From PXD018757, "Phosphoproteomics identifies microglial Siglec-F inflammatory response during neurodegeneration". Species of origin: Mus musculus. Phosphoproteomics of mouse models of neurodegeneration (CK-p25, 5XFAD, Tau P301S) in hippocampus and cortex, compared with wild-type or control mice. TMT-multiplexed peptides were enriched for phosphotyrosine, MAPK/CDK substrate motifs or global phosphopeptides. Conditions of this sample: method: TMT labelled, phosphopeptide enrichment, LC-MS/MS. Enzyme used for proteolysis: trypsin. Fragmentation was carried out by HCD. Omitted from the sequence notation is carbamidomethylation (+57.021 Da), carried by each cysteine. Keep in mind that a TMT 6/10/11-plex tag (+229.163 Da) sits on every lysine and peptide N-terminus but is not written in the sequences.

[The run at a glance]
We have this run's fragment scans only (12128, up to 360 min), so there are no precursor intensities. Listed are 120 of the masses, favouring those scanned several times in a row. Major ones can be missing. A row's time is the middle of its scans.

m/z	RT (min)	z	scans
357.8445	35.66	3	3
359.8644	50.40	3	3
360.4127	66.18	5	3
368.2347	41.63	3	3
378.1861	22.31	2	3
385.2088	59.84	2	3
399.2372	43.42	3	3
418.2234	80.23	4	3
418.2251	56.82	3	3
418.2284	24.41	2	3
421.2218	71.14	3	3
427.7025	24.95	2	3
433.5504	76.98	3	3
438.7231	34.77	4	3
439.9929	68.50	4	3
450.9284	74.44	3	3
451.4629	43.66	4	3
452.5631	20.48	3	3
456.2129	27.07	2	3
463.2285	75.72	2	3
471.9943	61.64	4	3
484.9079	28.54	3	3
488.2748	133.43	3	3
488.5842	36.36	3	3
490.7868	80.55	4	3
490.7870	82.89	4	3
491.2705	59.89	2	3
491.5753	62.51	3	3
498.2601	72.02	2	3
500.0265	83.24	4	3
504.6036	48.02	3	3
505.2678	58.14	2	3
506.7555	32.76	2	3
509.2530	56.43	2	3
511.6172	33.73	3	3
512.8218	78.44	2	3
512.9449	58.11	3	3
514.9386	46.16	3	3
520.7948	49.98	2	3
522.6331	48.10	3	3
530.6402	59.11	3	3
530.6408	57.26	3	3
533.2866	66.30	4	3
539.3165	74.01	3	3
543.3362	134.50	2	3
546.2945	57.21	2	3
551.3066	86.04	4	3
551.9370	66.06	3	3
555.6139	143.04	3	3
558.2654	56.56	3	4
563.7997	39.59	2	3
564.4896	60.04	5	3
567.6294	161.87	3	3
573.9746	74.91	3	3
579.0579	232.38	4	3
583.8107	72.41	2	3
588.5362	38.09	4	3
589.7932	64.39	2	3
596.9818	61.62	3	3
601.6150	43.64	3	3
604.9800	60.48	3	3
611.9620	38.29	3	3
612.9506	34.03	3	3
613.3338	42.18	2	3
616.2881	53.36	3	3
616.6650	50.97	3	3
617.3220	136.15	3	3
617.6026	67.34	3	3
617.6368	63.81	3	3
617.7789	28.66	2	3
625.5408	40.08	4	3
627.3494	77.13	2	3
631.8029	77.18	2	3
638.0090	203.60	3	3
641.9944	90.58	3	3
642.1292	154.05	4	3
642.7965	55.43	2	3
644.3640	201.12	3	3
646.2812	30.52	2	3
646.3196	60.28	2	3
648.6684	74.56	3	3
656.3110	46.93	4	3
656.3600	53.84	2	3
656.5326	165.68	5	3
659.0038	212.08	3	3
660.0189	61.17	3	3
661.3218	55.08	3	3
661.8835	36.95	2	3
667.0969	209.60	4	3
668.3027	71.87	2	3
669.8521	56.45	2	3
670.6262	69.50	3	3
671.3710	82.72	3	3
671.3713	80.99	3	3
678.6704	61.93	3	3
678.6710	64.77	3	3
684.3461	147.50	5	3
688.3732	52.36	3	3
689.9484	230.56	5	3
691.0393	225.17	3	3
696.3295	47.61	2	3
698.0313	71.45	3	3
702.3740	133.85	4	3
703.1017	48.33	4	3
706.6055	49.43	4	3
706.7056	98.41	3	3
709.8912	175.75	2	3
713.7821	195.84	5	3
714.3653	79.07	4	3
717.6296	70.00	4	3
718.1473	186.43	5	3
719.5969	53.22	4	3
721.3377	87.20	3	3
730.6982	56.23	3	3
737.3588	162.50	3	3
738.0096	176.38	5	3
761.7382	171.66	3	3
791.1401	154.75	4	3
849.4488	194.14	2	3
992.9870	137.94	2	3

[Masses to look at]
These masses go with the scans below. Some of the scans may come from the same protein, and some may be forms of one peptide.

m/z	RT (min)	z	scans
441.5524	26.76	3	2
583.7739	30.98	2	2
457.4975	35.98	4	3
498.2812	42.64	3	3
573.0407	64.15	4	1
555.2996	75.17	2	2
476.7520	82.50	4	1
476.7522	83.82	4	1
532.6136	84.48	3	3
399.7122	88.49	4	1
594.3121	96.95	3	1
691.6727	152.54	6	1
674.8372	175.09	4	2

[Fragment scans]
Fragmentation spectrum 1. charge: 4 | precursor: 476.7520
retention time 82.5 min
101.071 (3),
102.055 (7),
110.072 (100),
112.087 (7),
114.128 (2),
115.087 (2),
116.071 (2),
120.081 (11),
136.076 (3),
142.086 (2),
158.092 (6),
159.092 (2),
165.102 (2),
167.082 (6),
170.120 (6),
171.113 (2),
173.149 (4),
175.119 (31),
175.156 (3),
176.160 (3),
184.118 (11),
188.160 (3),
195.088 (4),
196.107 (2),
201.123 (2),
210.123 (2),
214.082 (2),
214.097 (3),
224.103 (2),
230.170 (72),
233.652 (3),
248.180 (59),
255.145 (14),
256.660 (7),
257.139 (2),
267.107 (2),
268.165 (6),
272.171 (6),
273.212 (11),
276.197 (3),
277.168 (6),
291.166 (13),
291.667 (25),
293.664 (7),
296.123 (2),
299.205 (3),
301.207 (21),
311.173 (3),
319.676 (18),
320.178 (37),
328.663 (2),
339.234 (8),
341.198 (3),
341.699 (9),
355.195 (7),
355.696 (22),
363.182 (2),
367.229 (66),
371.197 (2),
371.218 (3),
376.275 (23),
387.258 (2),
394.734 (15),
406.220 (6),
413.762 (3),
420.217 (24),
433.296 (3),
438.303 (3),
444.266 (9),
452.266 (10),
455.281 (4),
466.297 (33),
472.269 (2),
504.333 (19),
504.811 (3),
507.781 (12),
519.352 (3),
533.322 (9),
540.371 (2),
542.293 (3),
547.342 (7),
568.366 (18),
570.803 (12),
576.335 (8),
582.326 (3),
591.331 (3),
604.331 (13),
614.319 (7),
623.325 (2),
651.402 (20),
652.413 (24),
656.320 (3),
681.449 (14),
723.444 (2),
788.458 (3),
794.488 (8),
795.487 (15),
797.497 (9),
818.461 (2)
Proposed sequence: HVLSGS(ph)PEHFQK
Estimated confidence: 98%
Source protein: Coiled-coil domain-containing protein 85A (Ccdc85a, Q5SP85)
Peak labels: {"imm(Q)": 101.071, "imm(E)": 102.055, "imm(H)": 110.072, "imm(F)": 120.081, "b_1++": 184.118, "whole tag": 230.170, "b_2++": 233.652, "a_1": 339.234, "b_1": 367.229, "y_1": 376.275, "y_4++": 394.734, "a_2": 438.303, "b_2": 466.297, "y_2": 504.333, "y_6++": 507.781, "y_7-H3PO4++": 542.293, "y_8-H3PO4++": 570.803, "y_9-H3PO4++": 614.319, "y_3": 651.402, "y_4": 788.458}

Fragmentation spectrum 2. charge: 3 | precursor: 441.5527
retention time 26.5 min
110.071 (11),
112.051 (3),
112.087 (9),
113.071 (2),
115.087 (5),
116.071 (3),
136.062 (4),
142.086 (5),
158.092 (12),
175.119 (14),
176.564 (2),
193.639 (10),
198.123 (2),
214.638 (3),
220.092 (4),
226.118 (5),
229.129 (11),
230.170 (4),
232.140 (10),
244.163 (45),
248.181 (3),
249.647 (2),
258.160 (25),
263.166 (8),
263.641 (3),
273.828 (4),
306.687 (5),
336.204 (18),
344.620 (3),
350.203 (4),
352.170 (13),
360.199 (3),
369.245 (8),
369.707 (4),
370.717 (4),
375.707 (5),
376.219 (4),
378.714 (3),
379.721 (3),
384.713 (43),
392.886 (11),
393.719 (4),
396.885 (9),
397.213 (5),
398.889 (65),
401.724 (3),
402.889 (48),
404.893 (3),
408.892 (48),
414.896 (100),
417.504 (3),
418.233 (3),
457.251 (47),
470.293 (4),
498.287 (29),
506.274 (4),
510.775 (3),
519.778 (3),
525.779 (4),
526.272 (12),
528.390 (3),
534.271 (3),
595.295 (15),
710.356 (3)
Proposed sequence: REPSS(ph)PQGR
Estimated confidence: 99%
Source protein: MAP kinase-activating death domain protein (Madd, Q80U28)
Peak labels: {"imm(R-NH3)": 112.087, "y_1-NH3": 158.092, "y_1": 175.119, "b_1++": 193.639, "y_4++": 229.129, "whole tag": 230.170, "y_2": 232.140, "b_2-NH3++": 249.647, "b_2++": 258.160, "y_5-H3PO4++": 263.641, "b_3++": 306.687, "b_4++": 350.203, "y_3": 360.199, "b_5-H3PO4++": 384.713, "parent-H3PO4+++": 408.892, "y_4": 457.251, "b_2-NH3": 498.287, "b_8-H3PO4++": 525.779, "y_5-H3PO4": 526.272, "y_7-H3PO4": 710.356}

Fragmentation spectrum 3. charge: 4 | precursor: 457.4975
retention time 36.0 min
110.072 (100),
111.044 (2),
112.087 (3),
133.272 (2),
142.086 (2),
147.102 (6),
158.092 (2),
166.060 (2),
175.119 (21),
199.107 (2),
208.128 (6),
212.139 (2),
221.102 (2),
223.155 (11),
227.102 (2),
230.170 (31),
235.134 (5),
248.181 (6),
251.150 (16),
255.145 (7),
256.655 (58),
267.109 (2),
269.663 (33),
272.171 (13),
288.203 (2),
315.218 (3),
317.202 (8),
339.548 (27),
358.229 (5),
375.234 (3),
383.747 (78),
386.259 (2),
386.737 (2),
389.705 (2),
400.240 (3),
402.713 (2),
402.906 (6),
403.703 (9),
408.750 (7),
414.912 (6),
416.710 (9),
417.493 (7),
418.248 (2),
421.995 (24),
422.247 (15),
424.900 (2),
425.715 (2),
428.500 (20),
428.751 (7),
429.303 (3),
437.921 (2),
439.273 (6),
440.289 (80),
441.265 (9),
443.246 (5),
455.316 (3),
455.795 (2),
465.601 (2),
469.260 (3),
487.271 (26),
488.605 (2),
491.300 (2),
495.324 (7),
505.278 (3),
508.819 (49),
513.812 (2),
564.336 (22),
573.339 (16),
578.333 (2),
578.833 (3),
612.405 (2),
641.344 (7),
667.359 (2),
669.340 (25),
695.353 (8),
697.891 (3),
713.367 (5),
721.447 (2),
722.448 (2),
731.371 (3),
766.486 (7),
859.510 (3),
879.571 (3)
Proposed sequence: STS(ph)PEHLHKPR
Estimated confidence: 95%
Source protein: Coiled-coil domain-containing protein 85A (Ccdc85a, Q5SP85)
Peak labels: {"imm(H)": 110.072, "imm(R-NH3)": 112.087, "y_1-NH3": 158.092, "y_1": 175.119, "int. PE-CO": 199.107, "int. HL-CO": 223.155, "int. PE": 227.102, "whole tag": 230.170, "int. HL": 251.150, "y_2-NH3": 255.145, "int. EH": 267.109, "y_2": 272.171, "y_3++": 315.218, "b_1": 317.202, "y_6+++": 339.548, "y_4-NH3++": 375.234, "y_4++": 383.747, "b_2-H2O": 400.240, "y_8+++": 414.912, "b_2": 418.248, "b_6-H3PO4++": 425.715, "y_5++": 440.289, "int. KP": 455.316, "b_3-H3PO4": 487.271, "int. HK": 495.324, "y_6++": 508.819, "y_7-H2O++": 564.336, "y_7++": 573.339, "y_3-NH3": 612.405, "b_5-H3PO4": 713.367, "y_4": 766.486, "y_5": 879.571}

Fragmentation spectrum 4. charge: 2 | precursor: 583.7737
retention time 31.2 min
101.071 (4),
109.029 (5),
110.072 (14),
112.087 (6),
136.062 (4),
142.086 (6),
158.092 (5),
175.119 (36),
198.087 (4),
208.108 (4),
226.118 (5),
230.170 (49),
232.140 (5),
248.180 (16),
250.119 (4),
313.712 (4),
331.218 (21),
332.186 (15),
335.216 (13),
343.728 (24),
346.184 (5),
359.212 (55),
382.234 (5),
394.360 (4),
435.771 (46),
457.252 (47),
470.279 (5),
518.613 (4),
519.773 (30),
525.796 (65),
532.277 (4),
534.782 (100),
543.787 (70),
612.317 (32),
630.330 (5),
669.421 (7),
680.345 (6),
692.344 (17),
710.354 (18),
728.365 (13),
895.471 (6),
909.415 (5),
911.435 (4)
Against scan 2, this peptide measures about 156.10 Da lighter. The peaks in common include that scan's y_1, y_2 and y_4.
Proposed sequence: EPSS(ph)PQGR
Estimated confidence: 75%
Alternative assignments: EPS(ph)SPQGR, 25%
The site of the modification is ambiguous.
Source protein: MAP kinase-activating death domain protein (Madd, Q80U28)
Peak labels for the first candidate: {"imm(Q)": 101.071, "imm(R-NH3)": 112.087, "y_1-NH3": 158.092, "y_1": 175.119, "int. PQ": 226.118, "whole tag": 230.170, "y_2": 232.140, "a_1": 331.218, "b_1": 359.212, "y_4": 457.252, "parent-H3PO4++": 534.782, "b_4-H3PO4": 612.317, "y_7-H3PO4": 710.354}

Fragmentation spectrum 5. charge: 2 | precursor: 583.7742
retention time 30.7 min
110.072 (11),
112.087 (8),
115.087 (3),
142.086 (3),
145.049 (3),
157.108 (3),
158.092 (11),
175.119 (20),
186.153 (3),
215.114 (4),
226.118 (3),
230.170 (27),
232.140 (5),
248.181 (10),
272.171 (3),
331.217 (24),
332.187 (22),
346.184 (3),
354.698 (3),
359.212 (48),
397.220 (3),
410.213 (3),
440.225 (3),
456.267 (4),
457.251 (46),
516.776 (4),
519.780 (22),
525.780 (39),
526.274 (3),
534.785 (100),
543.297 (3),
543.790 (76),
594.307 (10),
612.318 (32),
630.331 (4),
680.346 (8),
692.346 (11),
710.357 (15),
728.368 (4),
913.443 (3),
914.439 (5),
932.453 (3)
Against scan 2, this peptide measures about 156.10 Da lighter. Recurring here: scan 2's y_1, y_2 and y_4.
Proposed sequence: EPSS(ph)PQGR
Estimated confidence: 98%
Source protein: MAP kinase-activating death domain protein (Madd, Q80U28)
Peak labels: {"imm(R-NH3)": 112.087, "y_1-H2O": 157.108, "y_1-NH3": 158.092, "y_1": 175.119, "y_2-NH3": 215.114, "int. PQ": 226.118, "whole tag": 230.170, "y_2": 232.140, "a_1": 331.217, "b_1": 359.212, "y_4-NH3": 440.225, "b_2": 456.267, "y_4": 457.251, "y_5-H3PO4": 526.274, "parent-H3PO4++": 534.785, "b_3": 543.297, "b_4-H3PO4": 612.318, "y_7-H3PO4": 710.357}

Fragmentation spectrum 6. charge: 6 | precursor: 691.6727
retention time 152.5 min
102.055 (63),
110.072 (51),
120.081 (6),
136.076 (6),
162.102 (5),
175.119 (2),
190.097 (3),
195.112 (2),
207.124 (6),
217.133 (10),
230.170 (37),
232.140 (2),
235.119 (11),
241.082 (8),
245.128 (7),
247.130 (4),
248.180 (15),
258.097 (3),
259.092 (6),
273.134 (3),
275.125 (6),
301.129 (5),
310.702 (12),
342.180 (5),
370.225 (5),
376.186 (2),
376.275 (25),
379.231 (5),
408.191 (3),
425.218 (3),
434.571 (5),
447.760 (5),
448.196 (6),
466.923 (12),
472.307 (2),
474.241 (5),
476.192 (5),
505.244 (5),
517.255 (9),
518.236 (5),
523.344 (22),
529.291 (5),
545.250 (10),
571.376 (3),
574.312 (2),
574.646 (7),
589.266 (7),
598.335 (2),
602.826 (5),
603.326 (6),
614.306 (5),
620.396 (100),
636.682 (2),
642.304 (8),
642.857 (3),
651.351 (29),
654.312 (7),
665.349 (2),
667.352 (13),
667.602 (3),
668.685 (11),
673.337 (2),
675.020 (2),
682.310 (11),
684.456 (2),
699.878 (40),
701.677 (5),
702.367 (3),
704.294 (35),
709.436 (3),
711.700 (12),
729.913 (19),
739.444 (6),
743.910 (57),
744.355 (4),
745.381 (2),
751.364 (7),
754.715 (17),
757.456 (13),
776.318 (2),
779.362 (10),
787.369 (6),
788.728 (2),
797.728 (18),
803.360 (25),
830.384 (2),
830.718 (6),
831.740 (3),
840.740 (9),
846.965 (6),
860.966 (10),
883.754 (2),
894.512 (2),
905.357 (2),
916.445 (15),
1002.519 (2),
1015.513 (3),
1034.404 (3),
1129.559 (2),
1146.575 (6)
Proposed sequence: EDDDVIVNKPHVS(ph)DEEEEEPPFYHHPFK
Estimated confidence: 99%
Source protein: Protein SON (Son, Q9QX47)
Peak labels: {"imm(E)": 102.055, "imm(H)": 110.072, "imm(F)": 120.081, "imm(Y)": 136.076, "int. PP": 195.112, "int. PH-CO": 207.124, "int. PF-CO": 217.133, "whole tag": 230.170, "int. PH": 235.119, "int. EE-H2O": 241.082, "int. PF": 245.128, "int. HH-CO": 247.130, "int. EE": 259.092, "int. YH-CO": 273.134, "int. HH": 275.125, "int. YH": 301.129, "y_3++": 310.702, "int. PPF": 342.180, "y_1": 376.275, "y_4++": 379.231, "int. PFY": 408.191, "y_8+++": 434.571, "y_5++": 447.760, "int. FYH": 448.196, "y_9+++": 466.923, "int. NK": 472.307, "b_2": 474.241, "int. PPFY": 505.244, "y_2": 523.344, "y_6++": 529.291, "int. PFYH": 545.250, "int. VNK": 571.376, "b_11+++": 574.312, "b_3": 589.266, "y_7++": 602.826, "y_7++ isotope": 603.326, "y_3": 620.396, "int. PPFYH": 642.304, "y_8++": 651.351, "int. PFYHH": 682.310, "int. IVNK": 684.456, "y_9++": 699.878, "b_4": 704.294, "y_4-H2O": 739.444, "b_9++": 743.910, "b_15+++": 744.355, "y_4": 757.456, "int. PPFYHH": 779.362, "b_16+++": 787.369, "b_5": 803.360, "b_17+++": 830.384, "b_17+++ isotope": 830.718, "b_11++": 860.966, "y_5": 894.512, "b_6": 916.445, "b_14-H3PO4++": 1002.519, "b_7": 1015.513, "b_8": 1129.559}

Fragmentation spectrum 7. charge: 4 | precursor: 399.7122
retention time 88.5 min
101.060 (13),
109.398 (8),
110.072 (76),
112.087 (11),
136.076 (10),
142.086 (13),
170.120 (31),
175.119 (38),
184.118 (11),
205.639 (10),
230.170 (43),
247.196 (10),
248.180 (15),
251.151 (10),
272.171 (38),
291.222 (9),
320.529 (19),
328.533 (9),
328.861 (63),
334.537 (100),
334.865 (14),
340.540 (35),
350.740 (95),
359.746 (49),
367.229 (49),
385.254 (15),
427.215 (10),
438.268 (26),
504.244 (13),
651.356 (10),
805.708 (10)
Proposed sequence: HALGGS(ph)LEHLPR
Estimated confidence: 99%
Source protein: Coiled-coil domain-containing protein 85A (Ccdc85a, Q5SP85)
Peak labels: {"imm(H)": 110.072, "imm(R-NH3)": 112.087, "y_1": 175.119, "b_1++": 184.118, "whole tag": 230.170, "y_2": 272.171, "b_1": 367.229, "y_3": 385.254, "b_2": 438.268, "y_5": 651.356}

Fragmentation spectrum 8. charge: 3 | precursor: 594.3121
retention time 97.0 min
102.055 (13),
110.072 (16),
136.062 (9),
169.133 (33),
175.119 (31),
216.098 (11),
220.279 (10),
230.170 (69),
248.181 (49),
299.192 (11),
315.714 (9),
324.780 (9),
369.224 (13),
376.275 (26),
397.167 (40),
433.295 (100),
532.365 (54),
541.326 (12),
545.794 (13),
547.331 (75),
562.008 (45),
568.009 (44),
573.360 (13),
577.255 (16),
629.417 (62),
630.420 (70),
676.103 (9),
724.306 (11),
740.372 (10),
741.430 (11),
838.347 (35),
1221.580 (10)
Proposed sequence: S(ph)PTENVNTPVGK
Estimated confidence: 99%
Source protein: MAP kinase-activating death domain protein (Madd, Q80U28)
Peak labels: {"imm(E)": 102.055, "whole tag": 230.170, "y_1": 376.275, "b_1": 397.167, "y_2": 433.295, "y_3": 532.365, "b_3-H2O": 577.255, "y_4": 629.417, "b_4": 724.306, "b_5-H3PO4": 740.372, "b_5": 838.347}

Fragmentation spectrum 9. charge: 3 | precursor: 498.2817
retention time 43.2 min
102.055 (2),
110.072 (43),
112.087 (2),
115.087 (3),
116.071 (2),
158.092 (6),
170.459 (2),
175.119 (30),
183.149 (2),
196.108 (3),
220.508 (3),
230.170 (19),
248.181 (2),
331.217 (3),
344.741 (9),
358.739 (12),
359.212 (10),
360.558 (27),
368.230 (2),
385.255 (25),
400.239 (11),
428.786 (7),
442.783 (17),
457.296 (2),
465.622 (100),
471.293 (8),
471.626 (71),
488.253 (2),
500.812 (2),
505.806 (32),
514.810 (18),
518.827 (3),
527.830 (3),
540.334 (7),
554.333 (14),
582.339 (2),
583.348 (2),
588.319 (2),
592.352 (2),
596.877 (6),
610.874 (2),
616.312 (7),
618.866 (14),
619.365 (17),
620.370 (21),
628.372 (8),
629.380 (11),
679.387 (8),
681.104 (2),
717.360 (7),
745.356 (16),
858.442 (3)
Proposed sequence: EKPAGS(ph)PIR
Estimated confidence: 99%
Source protein: MAP kinase-activating death domain protein (Madd, Q80U28)
Peak labels: {"imm(E)": 102.055, "imm(R-NH3)": 112.087, "y_1-NH3": 158.092, "y_1": 175.119, "whole tag": 230.170, "a_1": 331.217, "b_2++": 358.739, "b_1": 359.212, "y_3-NH3": 368.230, "y_3": 385.255, "b_4++": 442.783, "parent-H3PO4+++": 465.622, "b_5++": 471.293, "b_6-H3PO4++": 505.806, "y_8-H3PO4++": 518.827, "b_7-H3PO4++": 554.333, "y_6-H3PO4": 582.339, "b_8-H3PO4++": 610.874, "y_7-H3PO4": 679.387}

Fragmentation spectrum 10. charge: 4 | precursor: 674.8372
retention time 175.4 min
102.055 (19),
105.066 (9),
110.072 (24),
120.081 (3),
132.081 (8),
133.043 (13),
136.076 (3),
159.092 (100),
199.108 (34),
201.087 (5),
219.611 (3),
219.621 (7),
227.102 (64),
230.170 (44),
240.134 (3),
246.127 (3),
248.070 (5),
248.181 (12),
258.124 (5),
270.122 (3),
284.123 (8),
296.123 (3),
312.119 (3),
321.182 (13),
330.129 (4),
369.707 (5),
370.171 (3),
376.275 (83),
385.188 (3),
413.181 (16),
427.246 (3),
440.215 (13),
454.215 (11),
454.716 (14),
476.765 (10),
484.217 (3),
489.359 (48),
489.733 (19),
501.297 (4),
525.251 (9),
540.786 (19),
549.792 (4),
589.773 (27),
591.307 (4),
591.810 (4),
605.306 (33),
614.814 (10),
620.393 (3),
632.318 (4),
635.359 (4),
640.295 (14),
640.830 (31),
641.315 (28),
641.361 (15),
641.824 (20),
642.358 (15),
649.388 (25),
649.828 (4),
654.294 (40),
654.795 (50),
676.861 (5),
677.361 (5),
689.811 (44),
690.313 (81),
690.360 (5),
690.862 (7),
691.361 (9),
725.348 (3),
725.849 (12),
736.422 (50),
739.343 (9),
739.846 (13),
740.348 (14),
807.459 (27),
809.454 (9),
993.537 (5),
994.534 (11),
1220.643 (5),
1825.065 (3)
Proposed sequence: DRAS(ph)PAAAEEAVPEWASCLK
Estimated confidence: 99%
Source protein: Synaptopodin (Synpo, Q8CC35)
Peak labels: {"imm(E)": 102.055, "imm(C(cam))": 133.043, "imm(W)": 159.092, "int. PE-CO": 199.108, "int. AE": 201.087, "int. PE": 227.102, "whole tag": 230.170, "int. PAA": 240.134, "int. SC": 248.070, "int. WA": 258.124, "int. AEE-H2O": 312.119, "b_4-H3PO4++": 321.182, "int. AEE": 330.129, "b_5-H3PO4++": 369.707, "b_4++": 370.171, "y_1": 376.275, "int. PEW": 413.181, "int. PAAAE": 440.215, "b_6++": 454.215, "int. PEWA": 484.217, "y_2": 489.359, "b_7++": 489.733, "b_2": 501.297, "b_8++": 525.251, "b_9-H3PO4++": 540.786, "b_9++": 589.773, "b_10-H3PO4++": 605.306, "b_11-H3PO4++": 640.830, "b_4-H3PO4": 641.361, "y_3": 649.388, "b_10++": 654.294, "b_10++ isotope": 654.795, "b_11++": 689.811, "b_12-H3PO4++": 690.360, "b_12-H3PO4++ isotope": 690.862, "b_12-H3PO4++ 2nd isotope": 691.361, "y_4": 736.422, "y_5": 807.459, "y_6": 993.537}

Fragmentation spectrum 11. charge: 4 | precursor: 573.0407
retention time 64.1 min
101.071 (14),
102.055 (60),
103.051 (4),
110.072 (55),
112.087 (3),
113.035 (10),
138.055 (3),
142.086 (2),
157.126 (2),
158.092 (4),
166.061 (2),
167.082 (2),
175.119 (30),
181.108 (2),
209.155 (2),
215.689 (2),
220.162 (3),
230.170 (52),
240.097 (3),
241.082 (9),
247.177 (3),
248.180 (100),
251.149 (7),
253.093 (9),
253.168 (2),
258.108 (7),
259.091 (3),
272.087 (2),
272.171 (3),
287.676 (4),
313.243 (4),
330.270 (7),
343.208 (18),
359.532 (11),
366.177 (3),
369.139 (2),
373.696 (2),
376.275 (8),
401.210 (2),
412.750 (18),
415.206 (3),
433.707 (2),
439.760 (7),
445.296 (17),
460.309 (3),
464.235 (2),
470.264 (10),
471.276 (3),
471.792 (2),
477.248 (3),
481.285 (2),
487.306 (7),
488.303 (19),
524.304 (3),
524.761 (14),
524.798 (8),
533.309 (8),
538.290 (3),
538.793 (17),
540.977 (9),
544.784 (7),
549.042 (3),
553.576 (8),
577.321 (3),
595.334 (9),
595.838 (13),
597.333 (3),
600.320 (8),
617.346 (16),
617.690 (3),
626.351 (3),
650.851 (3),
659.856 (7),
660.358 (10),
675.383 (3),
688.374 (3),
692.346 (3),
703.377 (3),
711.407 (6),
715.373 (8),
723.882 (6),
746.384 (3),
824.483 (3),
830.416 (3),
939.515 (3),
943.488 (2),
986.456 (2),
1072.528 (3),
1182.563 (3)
Proposed sequence: GAM(ox)VATY(ph)FALNRTPQAPR
Estimated confidence: 70%
Alternative assignments: GAM(ox)VAT(ph)YFALNRTPQAPR, 15%
The site of the modification is ambiguous.
Source protein: Protein kinase domain-containing protein (Q9JLS2)
Peak labels for the first candidate: {"imm(Q)": 101.071, "imm(R-NH3)": 112.087, "y_1-NH3": 158.092, "y_1": 175.119, "whole tag": 230.170, "y_2": 272.171, "y_3": 343.208, "y_8++": 470.264, "y_4": 471.276, "b_5": 675.383, "y_8": 939.515}

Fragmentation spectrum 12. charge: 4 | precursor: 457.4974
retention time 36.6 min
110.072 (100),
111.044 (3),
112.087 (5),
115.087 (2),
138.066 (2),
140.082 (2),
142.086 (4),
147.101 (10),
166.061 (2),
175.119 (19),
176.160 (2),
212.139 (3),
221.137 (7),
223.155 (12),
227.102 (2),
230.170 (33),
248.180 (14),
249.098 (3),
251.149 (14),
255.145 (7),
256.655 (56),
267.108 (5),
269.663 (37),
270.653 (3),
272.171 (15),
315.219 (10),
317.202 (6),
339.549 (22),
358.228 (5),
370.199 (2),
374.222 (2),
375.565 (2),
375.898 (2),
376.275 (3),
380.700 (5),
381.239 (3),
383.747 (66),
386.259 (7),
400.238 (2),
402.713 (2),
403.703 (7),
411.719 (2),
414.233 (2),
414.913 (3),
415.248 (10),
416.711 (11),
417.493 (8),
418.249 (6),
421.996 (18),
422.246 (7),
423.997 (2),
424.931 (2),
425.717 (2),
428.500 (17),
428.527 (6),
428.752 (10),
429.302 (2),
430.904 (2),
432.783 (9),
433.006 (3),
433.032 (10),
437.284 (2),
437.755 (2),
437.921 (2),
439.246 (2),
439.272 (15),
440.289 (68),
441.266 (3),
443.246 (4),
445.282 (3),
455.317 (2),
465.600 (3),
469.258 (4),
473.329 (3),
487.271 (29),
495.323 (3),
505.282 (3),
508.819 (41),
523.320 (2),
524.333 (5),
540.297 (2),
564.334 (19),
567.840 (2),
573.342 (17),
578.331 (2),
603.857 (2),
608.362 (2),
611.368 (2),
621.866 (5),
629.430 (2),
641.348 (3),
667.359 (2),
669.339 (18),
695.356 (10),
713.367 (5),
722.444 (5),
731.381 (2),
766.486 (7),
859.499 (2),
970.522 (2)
The same precursor as scan 3. Shared peaks include scan 3's y_3++, y_4, y_4++, y_5++, y_6++, y_6+++, y_7++ and y_8+++.
Proposed sequence: STS(ph)PEHLHKPR
Estimated confidence: 98%
Source protein: Coiled-coil domain-containing protein 85A (Ccdc85a, Q5SP85)
Peak labels: {"imm(H)": 110.072, "imm(R-NH3)": 112.087, "y_1": 175.119, "int. HL-CO": 223.155, "int. PE": 227.102, "whole tag": 230.170, "int. EH-H2O": 249.098, "int. HL": 251.149, "y_2-NH3": 255.145, "int. EH": 267.108, "y_2": 272.171, "y_3++": 315.219, "b_1": 317.202, "y_6+++": 339.549, "y_4++": 383.747, "b_2-H2O": 400.238, "y_8+++": 414.913, "b_2": 418.249, "b_6-H3PO4++": 425.717, "parent-H3PO4++++": 433.006, "y_5++": 440.289, "int. KP": 455.317, "b_3-H3PO4": 487.271, "int. HK": 495.323, "y_6++": 508.819, "y_7-H2O++": 564.334, "y_7++": 573.342, "y_8++": 621.866, "y_3": 629.430, "b_5-H3PO4": 713.367, "y_4": 766.486}

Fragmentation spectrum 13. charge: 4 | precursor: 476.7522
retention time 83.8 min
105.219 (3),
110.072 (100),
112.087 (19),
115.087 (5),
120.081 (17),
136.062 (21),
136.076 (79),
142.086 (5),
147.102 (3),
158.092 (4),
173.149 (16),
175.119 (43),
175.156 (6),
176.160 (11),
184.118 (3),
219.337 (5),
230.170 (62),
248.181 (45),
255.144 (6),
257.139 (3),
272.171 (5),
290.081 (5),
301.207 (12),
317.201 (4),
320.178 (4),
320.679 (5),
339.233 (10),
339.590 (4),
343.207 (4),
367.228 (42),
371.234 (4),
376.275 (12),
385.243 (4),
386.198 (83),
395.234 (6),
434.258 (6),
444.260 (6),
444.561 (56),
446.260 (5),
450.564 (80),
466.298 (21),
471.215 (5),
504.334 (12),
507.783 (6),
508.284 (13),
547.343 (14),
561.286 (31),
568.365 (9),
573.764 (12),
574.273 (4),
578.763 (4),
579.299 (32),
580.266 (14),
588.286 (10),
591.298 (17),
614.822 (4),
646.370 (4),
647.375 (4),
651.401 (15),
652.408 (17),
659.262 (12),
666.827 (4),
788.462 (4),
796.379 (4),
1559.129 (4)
Same precursor as scan 1. Shared peaks include scan 1's b_1, b_1++, b_2, y_1, y_2, y_3, y_4 and y_6++.
Proposed sequence: HVLSGS(ph)PEHFQK
Estimated confidence: 50%
Alternative assignments: HVLS(ph)GSPEHFQK, 45%
The site of the modification is ambiguous.
Source protein: Coiled-coil domain-containing protein 85A (Ccdc85a, Q5SP85)
Peak labels for the first candidate: {"imm(H)": 110.072, "imm(F)": 120.081, "b_1++": 184.118, "whole tag": 230.170, "a_1": 339.233, "b_1": 367.228, "y_1": 376.275, "b_2": 466.298, "y_2": 504.334, "y_6++": 507.783, "y_3": 651.401, "y_4": 788.462}

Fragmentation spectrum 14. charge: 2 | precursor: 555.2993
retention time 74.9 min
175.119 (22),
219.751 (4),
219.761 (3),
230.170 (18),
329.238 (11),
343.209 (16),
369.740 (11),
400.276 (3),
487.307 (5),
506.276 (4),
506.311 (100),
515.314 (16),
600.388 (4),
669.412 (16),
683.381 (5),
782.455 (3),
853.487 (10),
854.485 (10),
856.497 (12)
Proposed sequence: VASLS(ph)PAR
Estimated confidence: 99%
Source protein: Synaptopodin (Synpo, Q8CC35)
Peak labels: {"y_1": 175.119, "whole tag": 230.170, "b_1": 329.238, "y_3": 343.209, "b_2": 400.276, "b_3": 487.307, "parent-H3PO4++": 506.311, "b_4": 600.388, "b_5-H3PO4": 669.412, "y_7-H3PO4": 683.381}

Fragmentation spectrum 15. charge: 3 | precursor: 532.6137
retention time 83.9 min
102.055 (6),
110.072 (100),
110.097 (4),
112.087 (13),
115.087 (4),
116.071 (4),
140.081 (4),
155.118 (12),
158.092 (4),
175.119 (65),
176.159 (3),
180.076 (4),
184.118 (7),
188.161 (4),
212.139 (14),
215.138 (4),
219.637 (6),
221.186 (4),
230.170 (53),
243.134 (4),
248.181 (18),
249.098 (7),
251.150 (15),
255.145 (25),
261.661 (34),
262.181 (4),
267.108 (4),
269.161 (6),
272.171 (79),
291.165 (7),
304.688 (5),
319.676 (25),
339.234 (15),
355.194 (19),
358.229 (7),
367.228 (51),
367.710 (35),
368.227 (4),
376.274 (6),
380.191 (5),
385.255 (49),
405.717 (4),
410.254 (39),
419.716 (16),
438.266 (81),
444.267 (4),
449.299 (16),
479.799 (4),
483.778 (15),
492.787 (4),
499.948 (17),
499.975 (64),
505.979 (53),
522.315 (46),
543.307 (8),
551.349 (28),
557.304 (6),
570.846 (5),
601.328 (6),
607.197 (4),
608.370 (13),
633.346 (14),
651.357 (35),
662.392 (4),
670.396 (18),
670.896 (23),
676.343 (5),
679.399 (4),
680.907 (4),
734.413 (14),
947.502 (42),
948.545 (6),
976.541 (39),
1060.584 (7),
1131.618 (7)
Same neutral mass as scan 7, at another charge, but 5 min earlier. The peaks in common include scan 7's b_1, b_1++, b_2, y_1, y_2, y_3 and y_5.
Proposed sequence: HALGGS(ph)LEHLPR
Estimated confidence: 99%
Source protein: Coiled-coil domain-containing protein 85A (Ccdc85a, Q5SP85)
Peak labels: {"imm(E)": 102.055, "imm(H)": 110.072, "imm(R-NH3)": 112.087, "y_1-NH3": 158.092, "y_1": 175.119, "b_1++": 184.118, "int. LE-CO": 215.138, "b_2++": 219.637, "whole tag": 230.170, "int. LE": 243.134, "int. EH-H2O": 249.098, "int. HL": 251.150, "y_2-NH3": 255.145, "y_4++": 261.661, "int. EH": 267.108, "y_2": 272.171, "b_4++": 304.688, "a_1": 339.234, "b_1": 367.228, "b_6-H3PO4++": 367.710, "y_3-NH3": 368.227, "int. LEH": 380.191, "y_3": 385.255, "b_2": 438.266, "y_4": 522.315, "b_3": 551.349, "b_9-H3PO4++": 557.304, "b_4": 608.370, "y_5-H2O": 633.346, "y_5": 651.357, "b_6-H3PO4": 734.413, "y_9-H3PO4": 947.502, "b_8-H3PO4": 976.541, "y_10-H3PO4": 1060.584, "y_11-H3PO4": 1131.618}

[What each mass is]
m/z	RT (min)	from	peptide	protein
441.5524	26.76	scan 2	REPSS(ph)PQGR	Madd
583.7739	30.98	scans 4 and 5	EPSS(ph)PQGR	Madd
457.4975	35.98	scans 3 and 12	STS(ph)PEHLHKPR	Ccdc85a
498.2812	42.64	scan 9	EKPAGS(ph)PIR	Madd
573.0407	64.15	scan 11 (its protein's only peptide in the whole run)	GAM(ox)VATY(ph)FALNRTPQAPR (site uncertain)	Protein kinase domain-containing protein (Q9JLS2) (rests on one peptide)
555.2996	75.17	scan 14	VASLS(ph)PAR	Synpo
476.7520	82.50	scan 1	HVLSGS(ph)PEHFQK	Ccdc85a
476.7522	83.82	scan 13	HVLSGS(ph)PEHFQK (site uncertain)	Ccdc85a
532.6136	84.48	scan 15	HALGGS(ph)LEHLPR	Ccdc85a
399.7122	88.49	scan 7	HALGGS(ph)LEHLPR	Ccdc85a
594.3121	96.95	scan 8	S(ph)PTENVNTPVGK	Madd
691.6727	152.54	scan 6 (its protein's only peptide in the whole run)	EDDDVIVNKPHVS(ph)DEEEEEPPFYHHPFK	Son (rests on one peptide)
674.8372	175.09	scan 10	DRAS(ph)PAAAEEAVPEWASCLK	Synpo

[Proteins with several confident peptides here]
- Scans 1, 3, 7, 12, 13 and 15: 3 peptides of Coiled-coil domain-containing protein 85A (Ccdc85a, Q5SP85). These scans cover residues 248-258, 303-314 and 337-348 of its 500 residues.
- Scans 2, 4, 5, 8 and 9: 4 peptides of MAP kinase-activating death domain protein (Madd, Q80U28). These scans cover residues 925-933, 1058-1069 and 1261-1269 of its 1577 residues.
- Scans 10 and 14: 2 peptides of Synaptopodin (Synpo, Q8CC35). These scans cover residues 669-688 and 761-768 of its 929 residues.